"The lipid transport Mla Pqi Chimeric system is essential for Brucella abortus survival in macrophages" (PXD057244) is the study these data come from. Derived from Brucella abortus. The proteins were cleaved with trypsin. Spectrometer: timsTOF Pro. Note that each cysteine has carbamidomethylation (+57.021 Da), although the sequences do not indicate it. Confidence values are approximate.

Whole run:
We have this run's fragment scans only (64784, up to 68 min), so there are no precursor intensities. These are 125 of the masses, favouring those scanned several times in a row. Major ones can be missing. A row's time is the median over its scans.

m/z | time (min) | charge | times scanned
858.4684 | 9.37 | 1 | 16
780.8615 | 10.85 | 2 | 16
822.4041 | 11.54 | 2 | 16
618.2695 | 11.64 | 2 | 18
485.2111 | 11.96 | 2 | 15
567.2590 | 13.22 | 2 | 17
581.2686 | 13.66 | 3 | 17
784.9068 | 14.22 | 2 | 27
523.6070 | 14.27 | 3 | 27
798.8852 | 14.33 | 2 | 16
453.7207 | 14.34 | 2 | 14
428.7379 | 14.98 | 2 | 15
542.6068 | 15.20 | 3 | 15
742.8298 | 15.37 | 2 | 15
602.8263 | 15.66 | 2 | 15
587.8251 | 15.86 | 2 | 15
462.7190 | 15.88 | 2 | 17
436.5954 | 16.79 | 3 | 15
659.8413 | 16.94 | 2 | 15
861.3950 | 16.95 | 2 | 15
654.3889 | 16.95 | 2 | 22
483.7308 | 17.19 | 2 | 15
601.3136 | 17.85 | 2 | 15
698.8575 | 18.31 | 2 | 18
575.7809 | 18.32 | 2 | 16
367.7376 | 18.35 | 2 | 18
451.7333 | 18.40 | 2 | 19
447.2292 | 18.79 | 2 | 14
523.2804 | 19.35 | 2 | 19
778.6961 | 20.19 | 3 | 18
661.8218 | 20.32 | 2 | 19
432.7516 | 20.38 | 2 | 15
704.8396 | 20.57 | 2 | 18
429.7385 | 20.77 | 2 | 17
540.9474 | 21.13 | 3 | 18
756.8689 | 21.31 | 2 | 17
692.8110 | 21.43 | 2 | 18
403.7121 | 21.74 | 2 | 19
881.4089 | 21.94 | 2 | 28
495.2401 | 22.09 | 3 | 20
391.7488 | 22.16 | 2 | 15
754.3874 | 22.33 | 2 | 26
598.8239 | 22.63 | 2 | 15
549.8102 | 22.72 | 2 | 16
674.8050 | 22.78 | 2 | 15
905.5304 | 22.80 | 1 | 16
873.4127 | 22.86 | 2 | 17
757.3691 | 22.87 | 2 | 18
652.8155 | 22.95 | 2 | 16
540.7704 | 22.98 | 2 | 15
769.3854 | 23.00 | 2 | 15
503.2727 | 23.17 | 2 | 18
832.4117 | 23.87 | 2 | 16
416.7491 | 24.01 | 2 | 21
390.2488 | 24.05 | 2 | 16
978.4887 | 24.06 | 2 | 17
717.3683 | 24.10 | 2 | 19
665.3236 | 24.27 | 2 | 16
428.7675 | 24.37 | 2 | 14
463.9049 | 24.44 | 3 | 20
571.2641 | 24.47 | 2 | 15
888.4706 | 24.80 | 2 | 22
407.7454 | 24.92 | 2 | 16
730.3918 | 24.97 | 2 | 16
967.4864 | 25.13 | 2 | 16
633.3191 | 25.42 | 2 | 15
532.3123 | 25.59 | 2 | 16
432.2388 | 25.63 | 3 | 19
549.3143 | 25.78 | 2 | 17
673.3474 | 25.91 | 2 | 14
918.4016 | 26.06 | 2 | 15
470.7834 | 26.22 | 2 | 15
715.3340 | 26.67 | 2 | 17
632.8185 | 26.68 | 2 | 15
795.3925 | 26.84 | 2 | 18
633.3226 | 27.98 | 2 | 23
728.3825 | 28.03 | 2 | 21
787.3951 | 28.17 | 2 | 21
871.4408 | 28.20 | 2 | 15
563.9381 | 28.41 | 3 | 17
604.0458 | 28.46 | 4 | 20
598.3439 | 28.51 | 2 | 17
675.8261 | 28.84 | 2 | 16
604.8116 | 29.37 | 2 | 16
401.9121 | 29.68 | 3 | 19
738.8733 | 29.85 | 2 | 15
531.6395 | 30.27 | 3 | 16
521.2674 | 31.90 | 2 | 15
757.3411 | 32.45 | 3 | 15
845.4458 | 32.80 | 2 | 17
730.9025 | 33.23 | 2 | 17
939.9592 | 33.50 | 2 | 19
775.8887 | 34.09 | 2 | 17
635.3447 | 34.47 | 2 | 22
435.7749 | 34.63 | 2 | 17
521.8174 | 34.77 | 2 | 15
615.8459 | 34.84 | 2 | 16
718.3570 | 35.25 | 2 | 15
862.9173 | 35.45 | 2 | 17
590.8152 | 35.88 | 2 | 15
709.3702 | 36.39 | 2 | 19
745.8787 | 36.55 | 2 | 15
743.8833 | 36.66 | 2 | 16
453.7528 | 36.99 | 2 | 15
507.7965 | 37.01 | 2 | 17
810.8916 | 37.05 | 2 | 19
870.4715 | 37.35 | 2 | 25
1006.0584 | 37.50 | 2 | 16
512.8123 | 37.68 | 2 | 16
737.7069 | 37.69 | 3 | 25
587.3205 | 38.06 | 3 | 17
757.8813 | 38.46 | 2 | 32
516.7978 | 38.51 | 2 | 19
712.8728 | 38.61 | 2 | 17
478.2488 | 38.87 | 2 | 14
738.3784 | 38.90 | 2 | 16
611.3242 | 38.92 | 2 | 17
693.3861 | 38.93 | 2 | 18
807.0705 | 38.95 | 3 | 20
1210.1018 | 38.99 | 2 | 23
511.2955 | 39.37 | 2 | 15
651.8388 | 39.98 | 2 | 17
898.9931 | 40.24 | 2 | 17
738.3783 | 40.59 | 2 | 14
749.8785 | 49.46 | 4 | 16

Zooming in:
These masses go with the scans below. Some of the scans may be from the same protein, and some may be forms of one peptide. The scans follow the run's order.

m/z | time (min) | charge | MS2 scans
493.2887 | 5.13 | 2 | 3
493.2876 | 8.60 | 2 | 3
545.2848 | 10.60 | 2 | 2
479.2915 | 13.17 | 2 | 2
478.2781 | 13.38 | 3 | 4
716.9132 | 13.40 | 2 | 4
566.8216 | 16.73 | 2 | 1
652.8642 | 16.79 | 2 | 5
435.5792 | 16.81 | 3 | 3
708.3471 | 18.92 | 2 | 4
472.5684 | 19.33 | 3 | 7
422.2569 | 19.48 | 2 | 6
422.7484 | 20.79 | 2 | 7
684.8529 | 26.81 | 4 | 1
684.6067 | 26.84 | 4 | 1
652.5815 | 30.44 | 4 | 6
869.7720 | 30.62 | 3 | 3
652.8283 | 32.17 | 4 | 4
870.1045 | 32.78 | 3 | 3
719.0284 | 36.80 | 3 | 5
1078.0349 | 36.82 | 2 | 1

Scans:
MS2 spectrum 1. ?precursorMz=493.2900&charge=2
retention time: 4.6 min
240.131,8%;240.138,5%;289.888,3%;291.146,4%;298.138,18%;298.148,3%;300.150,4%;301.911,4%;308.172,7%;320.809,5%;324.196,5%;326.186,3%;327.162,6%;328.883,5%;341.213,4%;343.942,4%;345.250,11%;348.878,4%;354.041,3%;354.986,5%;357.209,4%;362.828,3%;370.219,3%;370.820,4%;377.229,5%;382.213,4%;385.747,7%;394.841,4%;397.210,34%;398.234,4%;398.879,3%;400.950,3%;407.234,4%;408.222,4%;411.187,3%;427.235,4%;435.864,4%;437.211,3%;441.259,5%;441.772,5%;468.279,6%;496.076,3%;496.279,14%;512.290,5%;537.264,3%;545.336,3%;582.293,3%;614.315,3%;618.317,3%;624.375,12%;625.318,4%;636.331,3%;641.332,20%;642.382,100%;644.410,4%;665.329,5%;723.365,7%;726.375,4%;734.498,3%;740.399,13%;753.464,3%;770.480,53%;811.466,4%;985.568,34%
Candidate: SQKPAEVVK
Conf.: near certain, 99%
Identified fragments:
345.250 y3
545.336 y5
642.382 y6
770.480 y7
385.747 y7(2+)
512.290 b5
641.332 b6
740.399 b7
624.375 y6-H2O
753.464 y7-NH3
377.229 y7-NH3(2+)
441.259 y8-NH3(2+)
326.186 b3-H2O
327.162 b3-NH3
723.365 b7-NH3
397.210 int PAEV
496.279 int PAEVV

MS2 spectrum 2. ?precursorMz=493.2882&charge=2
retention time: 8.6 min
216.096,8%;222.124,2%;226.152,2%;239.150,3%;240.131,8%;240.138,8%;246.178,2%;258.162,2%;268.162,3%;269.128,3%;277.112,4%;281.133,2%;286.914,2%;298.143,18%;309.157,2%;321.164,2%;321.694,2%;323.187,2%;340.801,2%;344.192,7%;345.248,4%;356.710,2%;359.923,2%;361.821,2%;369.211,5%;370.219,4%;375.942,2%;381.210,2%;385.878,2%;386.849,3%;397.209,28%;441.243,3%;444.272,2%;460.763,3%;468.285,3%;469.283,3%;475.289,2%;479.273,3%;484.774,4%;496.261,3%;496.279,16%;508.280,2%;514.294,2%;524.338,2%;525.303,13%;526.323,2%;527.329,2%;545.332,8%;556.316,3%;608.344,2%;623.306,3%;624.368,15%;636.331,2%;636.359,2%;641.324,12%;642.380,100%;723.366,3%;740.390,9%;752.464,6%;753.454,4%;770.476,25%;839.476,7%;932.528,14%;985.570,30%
Same precursor as scan 1, but 4 min later. The peaks in common include that scan's b6, b7, y3, y5, y6 and y7.
Candidate: SQKPAEVVK
Conf.: near certain, 99%
Identified fragments:
246.178 y2
345.248 y3
545.332 y5
642.380 y6
321.694 y6(2+)
770.476 y7
216.096 b2
344.192 b3
441.243 b4
641.324 b6
321.164 b6(2+)
740.390 b7
624.368 y6-H2O
752.464 y7-H2O
753.454 y7-NH3
623.306 b6-H2O
723.366 b7-NH3
484.774 precursor-NH3(2+)
985.570 precursor
226.152 int KP
397.209 int PAEV
496.279 int PAEVV

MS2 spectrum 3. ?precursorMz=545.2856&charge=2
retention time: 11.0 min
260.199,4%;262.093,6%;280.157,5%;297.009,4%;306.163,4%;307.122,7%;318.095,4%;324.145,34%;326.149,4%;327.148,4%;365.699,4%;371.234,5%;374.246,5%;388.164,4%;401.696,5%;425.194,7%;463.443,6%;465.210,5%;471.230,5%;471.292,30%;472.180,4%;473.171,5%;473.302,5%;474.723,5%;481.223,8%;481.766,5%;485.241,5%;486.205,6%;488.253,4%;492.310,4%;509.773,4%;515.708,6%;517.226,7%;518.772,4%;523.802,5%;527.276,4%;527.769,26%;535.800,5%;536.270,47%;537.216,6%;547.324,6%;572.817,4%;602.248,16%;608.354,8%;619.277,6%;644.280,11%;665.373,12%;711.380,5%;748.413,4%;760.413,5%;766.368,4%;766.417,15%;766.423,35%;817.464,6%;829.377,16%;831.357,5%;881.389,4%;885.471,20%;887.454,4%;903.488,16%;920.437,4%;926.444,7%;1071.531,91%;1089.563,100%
Candidate: WHTGHPGGIK
Conf.: near certain, 99%
Identified fragments:
260.199 y2
374.246 y4
471.292 y5
608.354 y6
665.373 y7
766.423 y8
903.488 y9
324.145 b2
425.194 b3
619.277 b5
748.413 y8-H2O
885.471 y9-H2O
536.270 precursor-H2O(2+)
1089.563 precursor

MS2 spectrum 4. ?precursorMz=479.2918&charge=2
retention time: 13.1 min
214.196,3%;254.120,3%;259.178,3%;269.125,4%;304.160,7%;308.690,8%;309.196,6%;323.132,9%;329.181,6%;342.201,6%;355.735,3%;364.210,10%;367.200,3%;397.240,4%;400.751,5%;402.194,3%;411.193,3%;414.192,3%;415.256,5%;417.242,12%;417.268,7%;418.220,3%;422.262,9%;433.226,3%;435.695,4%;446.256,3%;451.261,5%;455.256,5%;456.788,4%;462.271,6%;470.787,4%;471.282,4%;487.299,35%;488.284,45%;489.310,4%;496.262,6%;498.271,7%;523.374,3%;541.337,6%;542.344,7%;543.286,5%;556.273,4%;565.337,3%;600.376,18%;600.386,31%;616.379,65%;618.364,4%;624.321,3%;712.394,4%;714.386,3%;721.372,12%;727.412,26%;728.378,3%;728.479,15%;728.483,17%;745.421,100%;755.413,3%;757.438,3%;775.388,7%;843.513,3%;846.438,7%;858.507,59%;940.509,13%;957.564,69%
Candidate: VLEKAIER
Conf.: near certain, 99%
Identified fragments:
304.160 y2
417.242 y3
488.284 y4
616.379 y5
308.690 y5(2+)
745.421 y6
858.507 y7
342.201 b3
541.337 b5
727.412 y6-H2O
364.210 y6-H2O(2+)
329.181 int EKA

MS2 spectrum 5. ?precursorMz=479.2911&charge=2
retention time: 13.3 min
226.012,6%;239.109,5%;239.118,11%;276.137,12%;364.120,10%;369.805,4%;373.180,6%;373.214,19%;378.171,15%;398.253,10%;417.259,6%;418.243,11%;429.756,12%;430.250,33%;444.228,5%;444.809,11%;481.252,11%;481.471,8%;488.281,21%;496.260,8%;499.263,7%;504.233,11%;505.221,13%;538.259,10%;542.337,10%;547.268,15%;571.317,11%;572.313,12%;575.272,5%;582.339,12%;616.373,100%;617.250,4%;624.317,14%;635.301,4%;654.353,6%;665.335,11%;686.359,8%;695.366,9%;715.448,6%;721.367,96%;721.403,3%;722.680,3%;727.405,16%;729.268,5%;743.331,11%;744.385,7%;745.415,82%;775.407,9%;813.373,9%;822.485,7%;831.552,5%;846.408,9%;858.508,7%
The same precursor as scan 4 and at about the same time. Shared peaks include that scan's y4, y5, y6 and y7.
Candidate: VLEKAIER
Conf.: near certain, 98%
Identified fragments:
488.281 y4
616.373 y5
745.415 y6
373.214 y6(2+)
858.508 y7
429.756 y7(2+)
727.405 y6-H2O
Likely also present: THPQFMAK, 2+, precursor 480.24. Ions: y4 496.260, y5 624.317, y6 721.367, b7 813.373

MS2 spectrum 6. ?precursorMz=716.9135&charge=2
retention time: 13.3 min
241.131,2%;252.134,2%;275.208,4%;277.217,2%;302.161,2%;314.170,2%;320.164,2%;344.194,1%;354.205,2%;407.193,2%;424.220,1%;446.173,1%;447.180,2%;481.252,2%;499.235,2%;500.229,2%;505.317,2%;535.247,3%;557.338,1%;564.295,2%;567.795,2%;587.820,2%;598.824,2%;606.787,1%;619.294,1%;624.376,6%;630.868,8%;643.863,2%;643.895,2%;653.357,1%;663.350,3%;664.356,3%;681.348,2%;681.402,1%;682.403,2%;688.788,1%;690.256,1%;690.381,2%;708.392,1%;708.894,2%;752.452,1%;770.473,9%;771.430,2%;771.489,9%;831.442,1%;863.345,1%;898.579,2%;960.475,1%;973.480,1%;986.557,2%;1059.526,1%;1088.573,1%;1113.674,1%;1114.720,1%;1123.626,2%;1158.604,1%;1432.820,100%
Candidate: ATFSQKPAEVVKK
Conf.: near certain, 99%
Identified fragments:
275.208 y2
770.473 y7
898.579 y8
1113.674 y10
557.338 y10(2+)
630.868 y11(2+)
681.402 y12(2+)
320.164 b3
407.193 b4
535.247 b5
663.350 b6
831.442 b8
960.475 b9
1059.526 b10
1158.604 b11
643.863 b12(2+)
752.452 y7-H2O
708.392 precursor-NH3(2+)
1432.820 precursor
344.194 int SQK
624.376 int PAEVVK
708.894 precursor-NH3(2+)+i

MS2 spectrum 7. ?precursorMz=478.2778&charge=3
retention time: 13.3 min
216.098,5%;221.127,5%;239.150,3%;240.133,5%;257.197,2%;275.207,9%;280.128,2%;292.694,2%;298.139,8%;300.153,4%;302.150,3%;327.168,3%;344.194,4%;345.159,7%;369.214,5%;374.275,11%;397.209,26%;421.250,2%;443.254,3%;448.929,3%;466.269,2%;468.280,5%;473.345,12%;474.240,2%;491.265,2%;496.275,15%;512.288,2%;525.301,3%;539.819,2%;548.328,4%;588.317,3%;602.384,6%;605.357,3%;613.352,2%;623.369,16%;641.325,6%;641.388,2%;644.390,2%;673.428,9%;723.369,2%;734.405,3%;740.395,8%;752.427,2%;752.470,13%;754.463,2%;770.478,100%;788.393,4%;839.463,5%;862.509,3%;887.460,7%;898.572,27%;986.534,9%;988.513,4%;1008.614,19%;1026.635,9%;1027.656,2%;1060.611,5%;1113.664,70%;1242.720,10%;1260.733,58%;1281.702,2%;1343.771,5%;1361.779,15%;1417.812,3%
Same neutral mass as scan 6, at another charge and at about the same time. Shared peaks include that scan's y2, y7, y8 and y10.
Candidate: ATFSQKPAEVVKK
Conf.: near certain, 99%
Identified fragments:
275.207 y2
374.275 y3
473.345 y4
602.384 y5
673.428 y6
770.478 y7
898.572 y8
1026.635 y9
1113.664 y10
1260.733 y11
1361.779 y12
257.197 y2-H2O
292.694 y5-H2O(2+)
752.470 y7-H2O
1008.614 y9-H2O
548.328 y10-H2O(2+)
1242.720 y11-H2O
1343.771 y12-H2O
302.150 b3-H2O
216.098 int SQ
280.128 int PAE-H2O
298.139 int PAE
300.153 int AEV
344.194 int SQK
397.209 int PAEV
491.265 int FSQK
496.275 int PAEVV

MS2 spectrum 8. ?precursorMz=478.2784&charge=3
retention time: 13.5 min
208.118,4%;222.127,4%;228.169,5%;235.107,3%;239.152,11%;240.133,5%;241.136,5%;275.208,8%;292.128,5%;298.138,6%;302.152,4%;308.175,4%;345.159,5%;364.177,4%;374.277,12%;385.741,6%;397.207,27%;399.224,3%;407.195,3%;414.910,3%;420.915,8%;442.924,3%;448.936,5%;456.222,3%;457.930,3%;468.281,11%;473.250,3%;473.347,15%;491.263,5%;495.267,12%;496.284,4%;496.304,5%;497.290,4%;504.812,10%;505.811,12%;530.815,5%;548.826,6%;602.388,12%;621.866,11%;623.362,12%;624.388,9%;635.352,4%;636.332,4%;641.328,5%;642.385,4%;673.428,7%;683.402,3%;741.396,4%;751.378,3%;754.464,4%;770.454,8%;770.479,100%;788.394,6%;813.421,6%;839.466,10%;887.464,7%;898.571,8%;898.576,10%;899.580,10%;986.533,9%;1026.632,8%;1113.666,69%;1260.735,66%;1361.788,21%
Same neutral mass as scan 6, in a different charge state and at about the same time. Shared peaks include scan 6's b4, y2, y7, y8 and y10.
Candidate: ATFSQKPAEVVKK
Conf.: near certain, 99%
Identified fragments:
275.208 y2
374.277 y3
473.347 y4
602.388 y5
673.428 y6
770.479 y7
385.741 y7(2+)
898.571 y8
1026.632 y9
1113.666 y10
1260.735 y11
420.915 y11(3+)
1361.788 y12
407.195 b4
504.812 y9-H2O(2+)
548.826 y10-NH3(2+)
621.866 y11-H2O(2+)
302.152 b3-H2O
813.421 b8-H2O
635.352 b12-NH3(2+)
235.107 int FS
298.138 int PAE
397.207 int PAEV
399.224 int AEVV
491.263 int FSQK

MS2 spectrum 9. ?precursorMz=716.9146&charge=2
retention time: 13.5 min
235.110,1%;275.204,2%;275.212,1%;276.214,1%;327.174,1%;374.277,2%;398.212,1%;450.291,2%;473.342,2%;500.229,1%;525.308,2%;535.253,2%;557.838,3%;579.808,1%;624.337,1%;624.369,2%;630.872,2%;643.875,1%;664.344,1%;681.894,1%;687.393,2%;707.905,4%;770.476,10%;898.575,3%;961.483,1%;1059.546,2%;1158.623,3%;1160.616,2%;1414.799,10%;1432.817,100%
Same neutral mass as scan 8, at another charge and at about the same time. Shared peaks include scan 8's y2, y3, y4, y7 and y8.
Candidate: ATFSQKPAEVVKK
Conf.: near certain, 99%
Identified fragments:
275.204 y2
374.277 y3
473.342 y4
770.476 y7
898.575 y8
630.872 y11(2+)
535.253 b5
1059.546 b10
1158.623 b11
579.808 b11(2+)
707.905 precursor-H2O(2+)
1432.817 precursor

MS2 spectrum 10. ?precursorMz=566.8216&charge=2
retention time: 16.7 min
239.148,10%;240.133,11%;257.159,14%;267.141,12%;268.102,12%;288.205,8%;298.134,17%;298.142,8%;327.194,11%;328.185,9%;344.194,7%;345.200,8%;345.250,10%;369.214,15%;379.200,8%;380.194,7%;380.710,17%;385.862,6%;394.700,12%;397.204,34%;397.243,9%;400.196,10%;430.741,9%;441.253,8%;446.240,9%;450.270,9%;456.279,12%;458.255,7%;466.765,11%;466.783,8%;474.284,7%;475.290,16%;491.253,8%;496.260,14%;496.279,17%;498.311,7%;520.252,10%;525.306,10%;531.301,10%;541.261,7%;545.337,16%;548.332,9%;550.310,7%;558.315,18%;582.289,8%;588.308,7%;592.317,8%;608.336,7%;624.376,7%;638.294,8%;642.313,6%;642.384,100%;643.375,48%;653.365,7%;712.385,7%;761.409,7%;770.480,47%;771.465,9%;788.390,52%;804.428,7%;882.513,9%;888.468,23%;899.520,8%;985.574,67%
Relative to scan 1, this peptide measures about 147.06 Da heavier. The peaks in common include scan 1's y3, y5, y6 and y7. Moved by the same mass: scan 1's b6 to 788.390 (b7 here).
Candidate: FSQKPAEVVK
Conf.: near certain, 99%
Identified fragments:
345.250 y3
474.284 y4
545.337 y5
642.384 y6
770.480 y7
985.574 y9
491.253 b4
588.308 b5
788.390 b7
394.700 b7(2+)
456.279 y4-H2O
624.376 y6-H2O
441.253 y8-NH3(2+)
642.313 b6-NH3
558.315 precursor-NH3(2+)
257.159 int QK
298.142 int PAE
328.185 int EVV
344.194 int SQK
496.279 int PAEVV

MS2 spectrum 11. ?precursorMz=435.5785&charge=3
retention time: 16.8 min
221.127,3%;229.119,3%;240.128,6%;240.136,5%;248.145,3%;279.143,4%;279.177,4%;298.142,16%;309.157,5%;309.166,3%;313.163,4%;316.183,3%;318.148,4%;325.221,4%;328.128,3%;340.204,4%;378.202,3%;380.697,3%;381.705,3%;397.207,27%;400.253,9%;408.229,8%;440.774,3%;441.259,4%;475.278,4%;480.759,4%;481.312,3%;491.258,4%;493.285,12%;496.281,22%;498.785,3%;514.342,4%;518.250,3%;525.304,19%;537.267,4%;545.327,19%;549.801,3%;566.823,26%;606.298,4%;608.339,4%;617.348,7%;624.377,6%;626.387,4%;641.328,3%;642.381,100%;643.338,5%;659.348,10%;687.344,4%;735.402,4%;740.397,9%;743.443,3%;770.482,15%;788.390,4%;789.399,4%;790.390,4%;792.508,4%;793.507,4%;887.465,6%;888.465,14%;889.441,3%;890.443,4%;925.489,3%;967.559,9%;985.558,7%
Against scan 7, the neutral mass is about 128.10 Da lighter. Shifted by that mass: that scan's y6 to 545.327 (y5 here), y7 to 642.381 (y6 here), y8 to 770.482 (y7 here), y10 to 985.558 (y9 here).
Candidate: ATFSQKPAEVVK
Conf.: near certain, 99%
Identified fragments:
545.327 y5
642.381 y6
770.482 y7
985.558 y9
493.285 y9(2+)
566.823 y10(2+)
617.348 y11(2+)
380.697 b7(2+)
624.377 y6-H2O
440.774 y8-H2O(2+)
441.259 y8-NH3(2+)
967.559 y9-H2O
608.339 y11-H2O(2+)
229.119 int EV
397.207 int PAEV
491.258 int FSQK

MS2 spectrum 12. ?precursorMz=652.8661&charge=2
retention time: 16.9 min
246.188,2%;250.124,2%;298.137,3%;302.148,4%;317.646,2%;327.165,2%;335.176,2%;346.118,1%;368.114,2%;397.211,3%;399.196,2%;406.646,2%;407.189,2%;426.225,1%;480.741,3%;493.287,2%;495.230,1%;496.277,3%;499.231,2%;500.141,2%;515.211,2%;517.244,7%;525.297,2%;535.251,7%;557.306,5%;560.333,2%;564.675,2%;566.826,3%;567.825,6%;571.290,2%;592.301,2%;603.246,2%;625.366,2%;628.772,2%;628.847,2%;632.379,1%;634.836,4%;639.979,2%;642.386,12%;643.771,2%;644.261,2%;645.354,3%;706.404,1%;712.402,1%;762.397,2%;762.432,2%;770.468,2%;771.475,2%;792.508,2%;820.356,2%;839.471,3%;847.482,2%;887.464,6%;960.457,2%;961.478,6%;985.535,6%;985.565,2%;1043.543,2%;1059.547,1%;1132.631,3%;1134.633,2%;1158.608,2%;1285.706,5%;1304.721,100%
Same neutral mass as scan 11, in a different charge state and at about the same time. The peaks in common include scan 11's y6, y7, y9, y9(2+) and y10(2+).
Candidate: ATFSQKPAEVVK
Conf.: near certain, 99%
Identified fragments:
642.386 y6
770.468 y7
985.565 y9
493.287 y9(2+)
1132.631 y10
566.826 y10(2+)
407.189 b4
535.251 b5
480.741 b9(2+)
1059.547 b10
1158.608 b11
302.148 b3-H2O
517.244 b5-H2O
571.290 b11-NH3(2+)
1304.721 precursor

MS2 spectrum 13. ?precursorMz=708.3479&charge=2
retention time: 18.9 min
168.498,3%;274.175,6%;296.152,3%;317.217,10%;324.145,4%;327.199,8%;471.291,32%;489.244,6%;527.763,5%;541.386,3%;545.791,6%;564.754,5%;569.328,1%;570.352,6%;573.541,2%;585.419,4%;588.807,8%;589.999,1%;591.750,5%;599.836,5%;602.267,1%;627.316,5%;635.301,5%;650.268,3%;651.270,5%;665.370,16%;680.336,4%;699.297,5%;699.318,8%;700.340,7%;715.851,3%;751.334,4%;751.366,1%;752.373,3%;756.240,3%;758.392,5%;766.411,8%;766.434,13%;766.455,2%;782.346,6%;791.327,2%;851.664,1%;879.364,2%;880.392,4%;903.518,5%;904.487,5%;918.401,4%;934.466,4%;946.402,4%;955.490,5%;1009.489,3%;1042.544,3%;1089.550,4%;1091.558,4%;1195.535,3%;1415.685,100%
Compared with scan 3, this peptide measures about 326.12 Da heavier. Recurring here: scan 3's y5, y7 and y8. Moved by the same mass: that scan's b2 to 650.268 (b4 here).
Candidate: YYWHTGHPGGIK
Conf.: near certain, 99%
Identified fragments:
317.217 y3
471.291 y5
665.370 y7
766.411 y8
1089.550 y10
650.268 b4
635.301 b11(2+)
1415.685 precursor

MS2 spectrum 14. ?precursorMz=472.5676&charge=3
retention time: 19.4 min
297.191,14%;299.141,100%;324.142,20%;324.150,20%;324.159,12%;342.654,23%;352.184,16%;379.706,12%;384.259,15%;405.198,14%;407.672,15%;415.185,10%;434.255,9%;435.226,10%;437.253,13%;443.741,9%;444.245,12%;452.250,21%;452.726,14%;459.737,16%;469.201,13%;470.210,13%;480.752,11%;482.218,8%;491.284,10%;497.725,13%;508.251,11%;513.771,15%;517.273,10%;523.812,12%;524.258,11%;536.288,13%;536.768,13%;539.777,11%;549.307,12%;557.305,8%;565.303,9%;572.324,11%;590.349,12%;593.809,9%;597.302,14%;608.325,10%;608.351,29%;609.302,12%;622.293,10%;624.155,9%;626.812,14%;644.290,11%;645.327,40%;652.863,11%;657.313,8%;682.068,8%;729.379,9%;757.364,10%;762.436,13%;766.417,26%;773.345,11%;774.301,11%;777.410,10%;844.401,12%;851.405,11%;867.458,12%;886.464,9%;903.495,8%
Against scan 3, the neutral mass is about 326.12 Da heavier. The peaks in common include that scan's y6, y8 and y9.
Candidate: YYWHTGHPGGIK
Conf.: very likely, 90%
Identified fragments:
608.351 y6
766.417 y8
903.495 y9
452.250 y9(2+)
626.812 y11(2+)
886.464 y9-NH3
536.288 y10-H2O(2+)
536.768 y10-NH3(2+)
299.141 a2
482.218 int WHTG

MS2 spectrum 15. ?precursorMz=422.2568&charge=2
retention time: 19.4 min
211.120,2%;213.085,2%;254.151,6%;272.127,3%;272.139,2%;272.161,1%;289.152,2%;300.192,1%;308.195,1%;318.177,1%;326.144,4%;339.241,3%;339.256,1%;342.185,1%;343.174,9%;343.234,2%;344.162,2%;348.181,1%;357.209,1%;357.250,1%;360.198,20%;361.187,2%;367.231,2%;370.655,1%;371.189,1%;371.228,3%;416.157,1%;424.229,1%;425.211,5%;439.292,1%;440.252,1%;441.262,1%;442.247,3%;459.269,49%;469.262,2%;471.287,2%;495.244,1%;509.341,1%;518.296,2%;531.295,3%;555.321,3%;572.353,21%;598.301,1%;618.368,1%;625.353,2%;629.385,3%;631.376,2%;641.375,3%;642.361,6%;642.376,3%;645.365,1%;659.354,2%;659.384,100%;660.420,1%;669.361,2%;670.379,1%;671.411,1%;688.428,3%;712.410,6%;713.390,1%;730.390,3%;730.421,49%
Candidate: LASLVANR
Conf.: near certain, 99%
Identified fragments:
360.198 y3
459.269 y4
572.353 y5
659.384 y6
730.421 y7
272.161 b3
272.139 y2-NH3
343.174 y3-NH3
555.321 y5-NH3
641.375 y6-H2O
642.361 y6-NH3
712.410 y7-H2O
713.390 y7-NH3
254.151 b3-H2O
367.231 b4-H2O
300.192 int SLV
371.228 int ASLV

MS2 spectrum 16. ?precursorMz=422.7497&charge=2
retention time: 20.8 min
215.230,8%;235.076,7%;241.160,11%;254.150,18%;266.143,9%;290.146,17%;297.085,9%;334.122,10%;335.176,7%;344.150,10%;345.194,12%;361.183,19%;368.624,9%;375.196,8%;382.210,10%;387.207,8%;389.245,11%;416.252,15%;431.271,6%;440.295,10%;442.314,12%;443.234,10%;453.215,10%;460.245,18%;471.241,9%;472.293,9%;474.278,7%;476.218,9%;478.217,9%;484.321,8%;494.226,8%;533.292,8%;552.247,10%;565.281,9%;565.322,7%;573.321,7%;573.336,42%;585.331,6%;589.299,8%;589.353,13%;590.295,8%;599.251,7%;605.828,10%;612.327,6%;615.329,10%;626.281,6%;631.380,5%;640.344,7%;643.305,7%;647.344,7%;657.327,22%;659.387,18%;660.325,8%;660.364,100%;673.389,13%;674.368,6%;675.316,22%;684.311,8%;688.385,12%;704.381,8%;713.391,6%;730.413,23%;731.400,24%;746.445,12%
Compared with scan 15, this peptide measures about 0.99 Da heavier. Shifted by that mass: that scan's y3 to 361.183, y4 to 460.245, y5 to 573.336, y6 to 660.364, y7 to 731.400.
Candidate: LASLVAN[Deamidated]R
Conf.: near certain, 98%
Identified fragments:
290.146 y2
361.183 y3
460.245 y4
573.336 y5
660.364 y6
731.400 y7
484.321 b5
344.150 y3-NH3
713.391 y7-H2O
254.150 b3-H2O

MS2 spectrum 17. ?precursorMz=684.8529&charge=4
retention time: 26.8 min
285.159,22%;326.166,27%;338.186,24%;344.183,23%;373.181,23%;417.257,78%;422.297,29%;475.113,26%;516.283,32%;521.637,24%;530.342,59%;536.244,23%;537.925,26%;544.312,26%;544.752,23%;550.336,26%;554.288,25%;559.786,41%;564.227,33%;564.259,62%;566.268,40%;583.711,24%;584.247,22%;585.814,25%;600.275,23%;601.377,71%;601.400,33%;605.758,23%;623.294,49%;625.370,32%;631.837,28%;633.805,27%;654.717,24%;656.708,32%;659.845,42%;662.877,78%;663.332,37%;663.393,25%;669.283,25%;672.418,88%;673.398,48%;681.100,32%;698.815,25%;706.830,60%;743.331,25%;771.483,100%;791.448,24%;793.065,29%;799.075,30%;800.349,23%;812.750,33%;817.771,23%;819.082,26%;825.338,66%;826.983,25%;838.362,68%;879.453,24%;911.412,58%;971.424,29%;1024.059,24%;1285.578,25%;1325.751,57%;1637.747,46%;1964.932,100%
Candidate: VNAGPN[Deamidated]HQHEAQQPEVLDVAALNRK
Conf.: long shot, 25%
Alternatives: VNAGPNHQHEAQQ[Deamidated]PEVLDVAALNRK [long shot, 20%]; VNAGPNHQHEAQ[Deamidated]QPEVLDVAALNRK [long shot, 20%]; VN[Deamidated]AGPNHQHEAQQPEVLDVAALNRK [long shot, 20%]
Identified fragments (top candidate):
417.257 y3
530.342 y4
601.377 y5
672.418 y6
771.483 y7
662.877 y12(2+)
799.075 y21(3+)
285.159 b3
706.830 b13(2+)
536.244 b6-H2O

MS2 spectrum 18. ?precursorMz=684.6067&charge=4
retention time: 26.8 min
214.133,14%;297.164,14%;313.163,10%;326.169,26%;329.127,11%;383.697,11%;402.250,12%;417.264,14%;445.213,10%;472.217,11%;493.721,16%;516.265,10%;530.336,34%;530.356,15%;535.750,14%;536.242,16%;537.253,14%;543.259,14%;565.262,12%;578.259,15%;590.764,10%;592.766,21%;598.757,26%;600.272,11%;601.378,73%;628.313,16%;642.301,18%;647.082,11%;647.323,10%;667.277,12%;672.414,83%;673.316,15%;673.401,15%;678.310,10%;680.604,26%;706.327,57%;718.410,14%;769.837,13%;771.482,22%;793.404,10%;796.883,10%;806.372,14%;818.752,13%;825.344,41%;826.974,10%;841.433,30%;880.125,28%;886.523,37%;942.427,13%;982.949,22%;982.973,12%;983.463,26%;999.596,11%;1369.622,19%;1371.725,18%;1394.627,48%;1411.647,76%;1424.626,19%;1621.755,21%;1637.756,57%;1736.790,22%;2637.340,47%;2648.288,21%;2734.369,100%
Candidate: VNAGPNHQHEAQQPEVLDVAALNRK
Conf.: near certain, 99%
Identified fragments:
417.264 y3
530.336 y4
601.378 y5
672.414 y6
771.482 y7
886.523 y8
999.596 y9
841.433 y23(3+)
578.259 b11(2+)
642.301 b12(2+)
1411.647 b13
706.327 b13(2+)
1637.756 b15
1736.790 b16
982.973 b18(2+)
718.410 y13-NH3(2+)
536.242 b6-NH3
673.316 b7-NH3
1394.627 b13-NH3
326.169 int PEV

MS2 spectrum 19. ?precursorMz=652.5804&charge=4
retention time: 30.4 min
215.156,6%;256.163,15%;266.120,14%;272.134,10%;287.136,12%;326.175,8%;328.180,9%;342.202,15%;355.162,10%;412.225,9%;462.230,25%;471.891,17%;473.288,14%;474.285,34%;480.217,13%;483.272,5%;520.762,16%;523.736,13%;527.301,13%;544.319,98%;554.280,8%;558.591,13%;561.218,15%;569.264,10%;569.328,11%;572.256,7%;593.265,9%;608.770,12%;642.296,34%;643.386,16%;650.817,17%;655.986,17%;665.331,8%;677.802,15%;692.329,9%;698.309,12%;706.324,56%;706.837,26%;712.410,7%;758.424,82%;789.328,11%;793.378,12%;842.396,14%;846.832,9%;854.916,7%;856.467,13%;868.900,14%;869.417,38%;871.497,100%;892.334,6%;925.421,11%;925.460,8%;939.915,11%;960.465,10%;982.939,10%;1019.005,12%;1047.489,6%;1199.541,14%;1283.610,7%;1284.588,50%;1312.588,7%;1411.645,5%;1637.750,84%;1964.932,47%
Against scan 18, the neutral mass is about 128.11 Da lighter. The peaks in common include that scan's b12(2+), b13, b13(2+) and b15. Shifted by that mass: that scan's y6 to 544.319 (y5 here), y7 to 643.386 (y6 here), y8 to 758.424 (y7 here), y9 to 871.497 (y8 here).
Candidate: VNAGPNHQHEAQQPEVLDVAALNR
Conf.: very likely, 90%
Identified fragments:
473.288 y4
544.319 y5
643.386 y6
758.424 y7
871.497 y8
1283.610 b12
642.296 b12(2+)
1411.645 b13
706.324 b13(2+)
1637.750 b15
868.900 b16(2+)
925.460 b17(2+)
1964.932 b18
272.134 y2-NH3
527.301 y5-NH3
1019.005 y18-H2O(2+)
569.264 b11-H2O(2+)
256.163 int AAL
342.202 int EVL
355.162 int QPE
554.280 int PEVLD

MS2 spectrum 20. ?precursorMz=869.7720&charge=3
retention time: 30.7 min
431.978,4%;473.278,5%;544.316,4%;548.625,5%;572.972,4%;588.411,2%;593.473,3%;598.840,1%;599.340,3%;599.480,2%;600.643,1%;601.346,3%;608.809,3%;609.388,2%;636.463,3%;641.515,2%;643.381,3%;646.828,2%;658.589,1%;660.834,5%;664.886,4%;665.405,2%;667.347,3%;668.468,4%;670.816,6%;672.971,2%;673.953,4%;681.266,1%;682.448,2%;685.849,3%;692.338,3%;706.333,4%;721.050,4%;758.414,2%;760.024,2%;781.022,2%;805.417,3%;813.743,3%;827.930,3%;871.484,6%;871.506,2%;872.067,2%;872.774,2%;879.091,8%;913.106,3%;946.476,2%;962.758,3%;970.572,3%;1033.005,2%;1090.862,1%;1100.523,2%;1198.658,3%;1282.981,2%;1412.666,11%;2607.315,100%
Same neutral mass as scan 19, in a different charge state and at about the same time. Recurring here: that scan's b13(2+), y4, y5, y6, y7 and y8.
Candidate: VNAGPNHQHEAQQPEVLDVAALNR
Conf.: very likely, 90%
Identified fragments:
473.278 y4
544.316 y5
643.381 y6
758.414 y7
871.506 y8
970.572 y9
598.840 y11(2+)
706.333 b13(2+)
2607.315 precursor

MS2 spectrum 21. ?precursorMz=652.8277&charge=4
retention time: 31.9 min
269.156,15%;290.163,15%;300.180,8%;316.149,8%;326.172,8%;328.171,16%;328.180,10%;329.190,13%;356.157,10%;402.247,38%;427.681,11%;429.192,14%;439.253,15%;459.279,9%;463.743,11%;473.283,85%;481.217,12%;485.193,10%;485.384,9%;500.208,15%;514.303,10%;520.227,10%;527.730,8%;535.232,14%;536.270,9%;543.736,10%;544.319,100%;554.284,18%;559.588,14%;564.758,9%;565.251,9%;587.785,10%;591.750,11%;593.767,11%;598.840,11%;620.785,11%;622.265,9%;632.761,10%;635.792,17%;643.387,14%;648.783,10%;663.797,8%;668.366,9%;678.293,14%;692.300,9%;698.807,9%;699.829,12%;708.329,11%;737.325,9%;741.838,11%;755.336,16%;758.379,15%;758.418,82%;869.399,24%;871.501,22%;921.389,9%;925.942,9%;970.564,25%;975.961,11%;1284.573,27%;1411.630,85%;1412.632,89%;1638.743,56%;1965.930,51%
Candidate: VN[Deamidated]AGPNHQHEAQQPEVLDVAALNR
Conf.: toss-up, 50%
Alternatives: VNAGPN[Deamidated]HQHEAQQPEVLDVAALNR [long shot, 20%]; VNAGPNHQHEAQ[Deamidated]QPEVLDVAALNR [long shot, 10%]; VNAGPNHQ[Deamidated]HEAQQPEVLDVAALNR [long shot, 5%]
The peaks do not settle the modification site.
Identified fragments (top candidate):
402.247 y3
473.283 y4
544.319 y5
643.387 y6
758.418 y7
871.501 y8
970.564 y9
598.840 y11(2+)
1284.573 b12
1412.632 b13
755.336 b14(2+)
1638.743 b15
869.399 b16(2+)
925.942 b17(2+)
1965.930 b18
326.172 int PEV
439.253 int PEVL
554.284 int PEVLD

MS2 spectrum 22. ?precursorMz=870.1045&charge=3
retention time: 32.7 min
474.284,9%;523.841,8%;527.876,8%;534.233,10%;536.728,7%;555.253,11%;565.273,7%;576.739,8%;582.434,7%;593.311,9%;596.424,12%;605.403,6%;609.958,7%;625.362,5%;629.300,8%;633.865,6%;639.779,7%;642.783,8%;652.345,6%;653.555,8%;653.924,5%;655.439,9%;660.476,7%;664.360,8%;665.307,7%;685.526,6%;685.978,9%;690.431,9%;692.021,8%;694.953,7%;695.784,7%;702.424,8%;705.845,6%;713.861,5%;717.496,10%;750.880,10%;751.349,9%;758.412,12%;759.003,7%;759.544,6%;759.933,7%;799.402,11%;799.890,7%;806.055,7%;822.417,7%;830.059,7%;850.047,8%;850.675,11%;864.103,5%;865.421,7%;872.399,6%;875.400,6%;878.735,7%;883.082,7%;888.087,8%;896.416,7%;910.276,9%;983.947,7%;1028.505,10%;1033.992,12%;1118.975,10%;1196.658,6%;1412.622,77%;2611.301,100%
Candidate: VNAGPNHQHEAQ[Deamidated]QPEVLDVAALNR
Conf.: long shot, 20%
Alternatives: VNAGPNHQ[Deamidated]HEAQQPEVLDVAALNR [long shot, 15%]; VN[Deamidated]AGPNHQHEAQQPEVLDVAALNR [long shot, 5%]
The peaks do not settle the modification site.
Identified fragments (top candidate):
758.412 y7
1196.658 y11
1028.505 y18(2+)
642.783 b12(2+)
1412.622 b13
534.233 b10-NH3(2+)

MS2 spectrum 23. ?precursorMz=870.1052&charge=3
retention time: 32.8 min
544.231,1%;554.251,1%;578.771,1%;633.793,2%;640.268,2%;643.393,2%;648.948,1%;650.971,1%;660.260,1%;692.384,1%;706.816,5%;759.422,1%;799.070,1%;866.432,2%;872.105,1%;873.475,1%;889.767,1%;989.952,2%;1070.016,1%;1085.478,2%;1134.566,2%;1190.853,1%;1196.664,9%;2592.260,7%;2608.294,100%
Candidate: VN[Deamidated]AGPNHQHEAQQPEVLDVAALNR
Conf.: long shot, 30%
Alternatives: VNAGPN[Deamidated]HQHEAQQPEVLDVAALNR [long shot, 25%]
The peaks do not settle the modification site.
Identified fragments (top candidate):
643.393 y6
1196.664 y11
554.251 b6
1085.478 b10
578.771 b11(2+)
706.816 b13(2+)
633.793 b12-H2O(2+)
2608.294 precursor

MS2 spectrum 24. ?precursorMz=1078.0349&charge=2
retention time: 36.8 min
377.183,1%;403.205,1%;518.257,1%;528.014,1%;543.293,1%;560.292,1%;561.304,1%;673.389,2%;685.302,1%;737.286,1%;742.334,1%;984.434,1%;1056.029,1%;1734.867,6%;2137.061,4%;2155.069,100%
Candidate: ATFTPHVDDGDNVIIINADK
Conf.: very likely, 90%
Identified fragments:
673.389 y6
1734.867 y16
518.257 b5
984.434 b9
685.302 b13(2+)
403.205 b4-H2O
2155.069 precursor

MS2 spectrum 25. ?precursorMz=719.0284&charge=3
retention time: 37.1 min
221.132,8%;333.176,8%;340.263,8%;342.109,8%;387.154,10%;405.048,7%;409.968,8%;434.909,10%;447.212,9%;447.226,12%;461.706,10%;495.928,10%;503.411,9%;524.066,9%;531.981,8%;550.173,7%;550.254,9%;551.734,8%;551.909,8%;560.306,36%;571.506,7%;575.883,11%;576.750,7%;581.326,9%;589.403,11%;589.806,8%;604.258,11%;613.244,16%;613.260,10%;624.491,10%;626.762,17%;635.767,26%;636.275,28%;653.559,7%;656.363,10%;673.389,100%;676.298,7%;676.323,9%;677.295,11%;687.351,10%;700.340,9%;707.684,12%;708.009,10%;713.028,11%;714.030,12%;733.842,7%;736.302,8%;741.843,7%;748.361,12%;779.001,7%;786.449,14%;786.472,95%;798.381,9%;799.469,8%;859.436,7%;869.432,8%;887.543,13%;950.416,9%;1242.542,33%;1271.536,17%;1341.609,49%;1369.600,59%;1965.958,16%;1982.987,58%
Candidate: ATFTPHVDDGDNVIIINADK
Conf.: very likely, 90%
Identified fragments:
333.176 y3
447.226 y4
560.306 y5
673.389 y6
786.472 y7
1982.987 y18
869.432 b8
635.767 b12(2+)
1369.600 b13
741.843 b14(2+)
798.381 b15(2+)
656.363 y6-NH3
859.436 y16-NH3(2+)
1965.958 y18-NH3
626.762 b12-H2O(2+)
676.298 b13-H2O(2+)
1341.609 a13
713.028 precursor-H2O(3+)
387.154 int VDDG

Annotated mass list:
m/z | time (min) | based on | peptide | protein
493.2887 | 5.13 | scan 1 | SQKPAEVVK | rplM
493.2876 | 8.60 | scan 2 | SQKPAEVVK | rplM
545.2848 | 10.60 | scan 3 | WHTGHPGGIK | rplM
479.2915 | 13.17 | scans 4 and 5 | VLEKAIER | rplM
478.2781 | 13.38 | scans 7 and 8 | ATFSQKPAEVVKK | rplM
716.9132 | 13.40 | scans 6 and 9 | ATFSQKPAEVVKK | rplM
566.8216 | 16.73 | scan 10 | FSQKPAEVVK | rplM
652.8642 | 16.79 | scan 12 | ATFSQKPAEVVK | rplM
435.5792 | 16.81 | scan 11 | ATFSQKPAEVVK | rplM
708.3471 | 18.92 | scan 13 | YYWHTGHPGGIK | rplM
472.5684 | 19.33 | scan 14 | YYWHTGHPGGIK | rplM
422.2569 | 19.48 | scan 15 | LASLVANR | rplM
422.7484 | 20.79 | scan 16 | LASLVAN[Deamidated]R | rplM
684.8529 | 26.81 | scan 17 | VNAGPN[Deamidated]HQHEAQQPEVLDVAALNRK (only a guess) | rplM, if the peptide is right
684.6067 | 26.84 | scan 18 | VNAGPNHQHEAQQPEVLDVAALNRK | rplM
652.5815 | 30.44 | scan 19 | VNAGPNHQHEAQQPEVLDVAALNR | rplM
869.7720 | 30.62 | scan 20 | VNAGPNHQHEAQQPEVLDVAALNR | rplM
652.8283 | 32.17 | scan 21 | VN[Deamidated]AGPNHQHEAQQPEVLDVAALNR (site uncertain) | rplM
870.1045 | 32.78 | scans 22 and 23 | VN[Deamidated]AGPNHQHEAQQPEVLDVAALNR (only a guess) | rplM, if the peptide is right
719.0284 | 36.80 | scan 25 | ATFTPHVDDGDNVIIINADK | rplM
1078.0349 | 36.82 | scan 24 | ATFTPHVDDGDNVIIINADK | rplM

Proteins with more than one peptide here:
- Scans 1, 2, 3, 4, 5, 6, 7, 8, 9, 10, 11, 12, 13, 14, 15, 16, 18, 19, 20, 21, 24 and 25: 11 peptides of Large ribosomal subunit protein uL13 (rplM, Q57DW1). These scans cover residues 2-14, 28-35, 42-61, 74-85, 101-108 and 125-149 of its 154 residues. Scans 17, 22 and 23 may belong here too.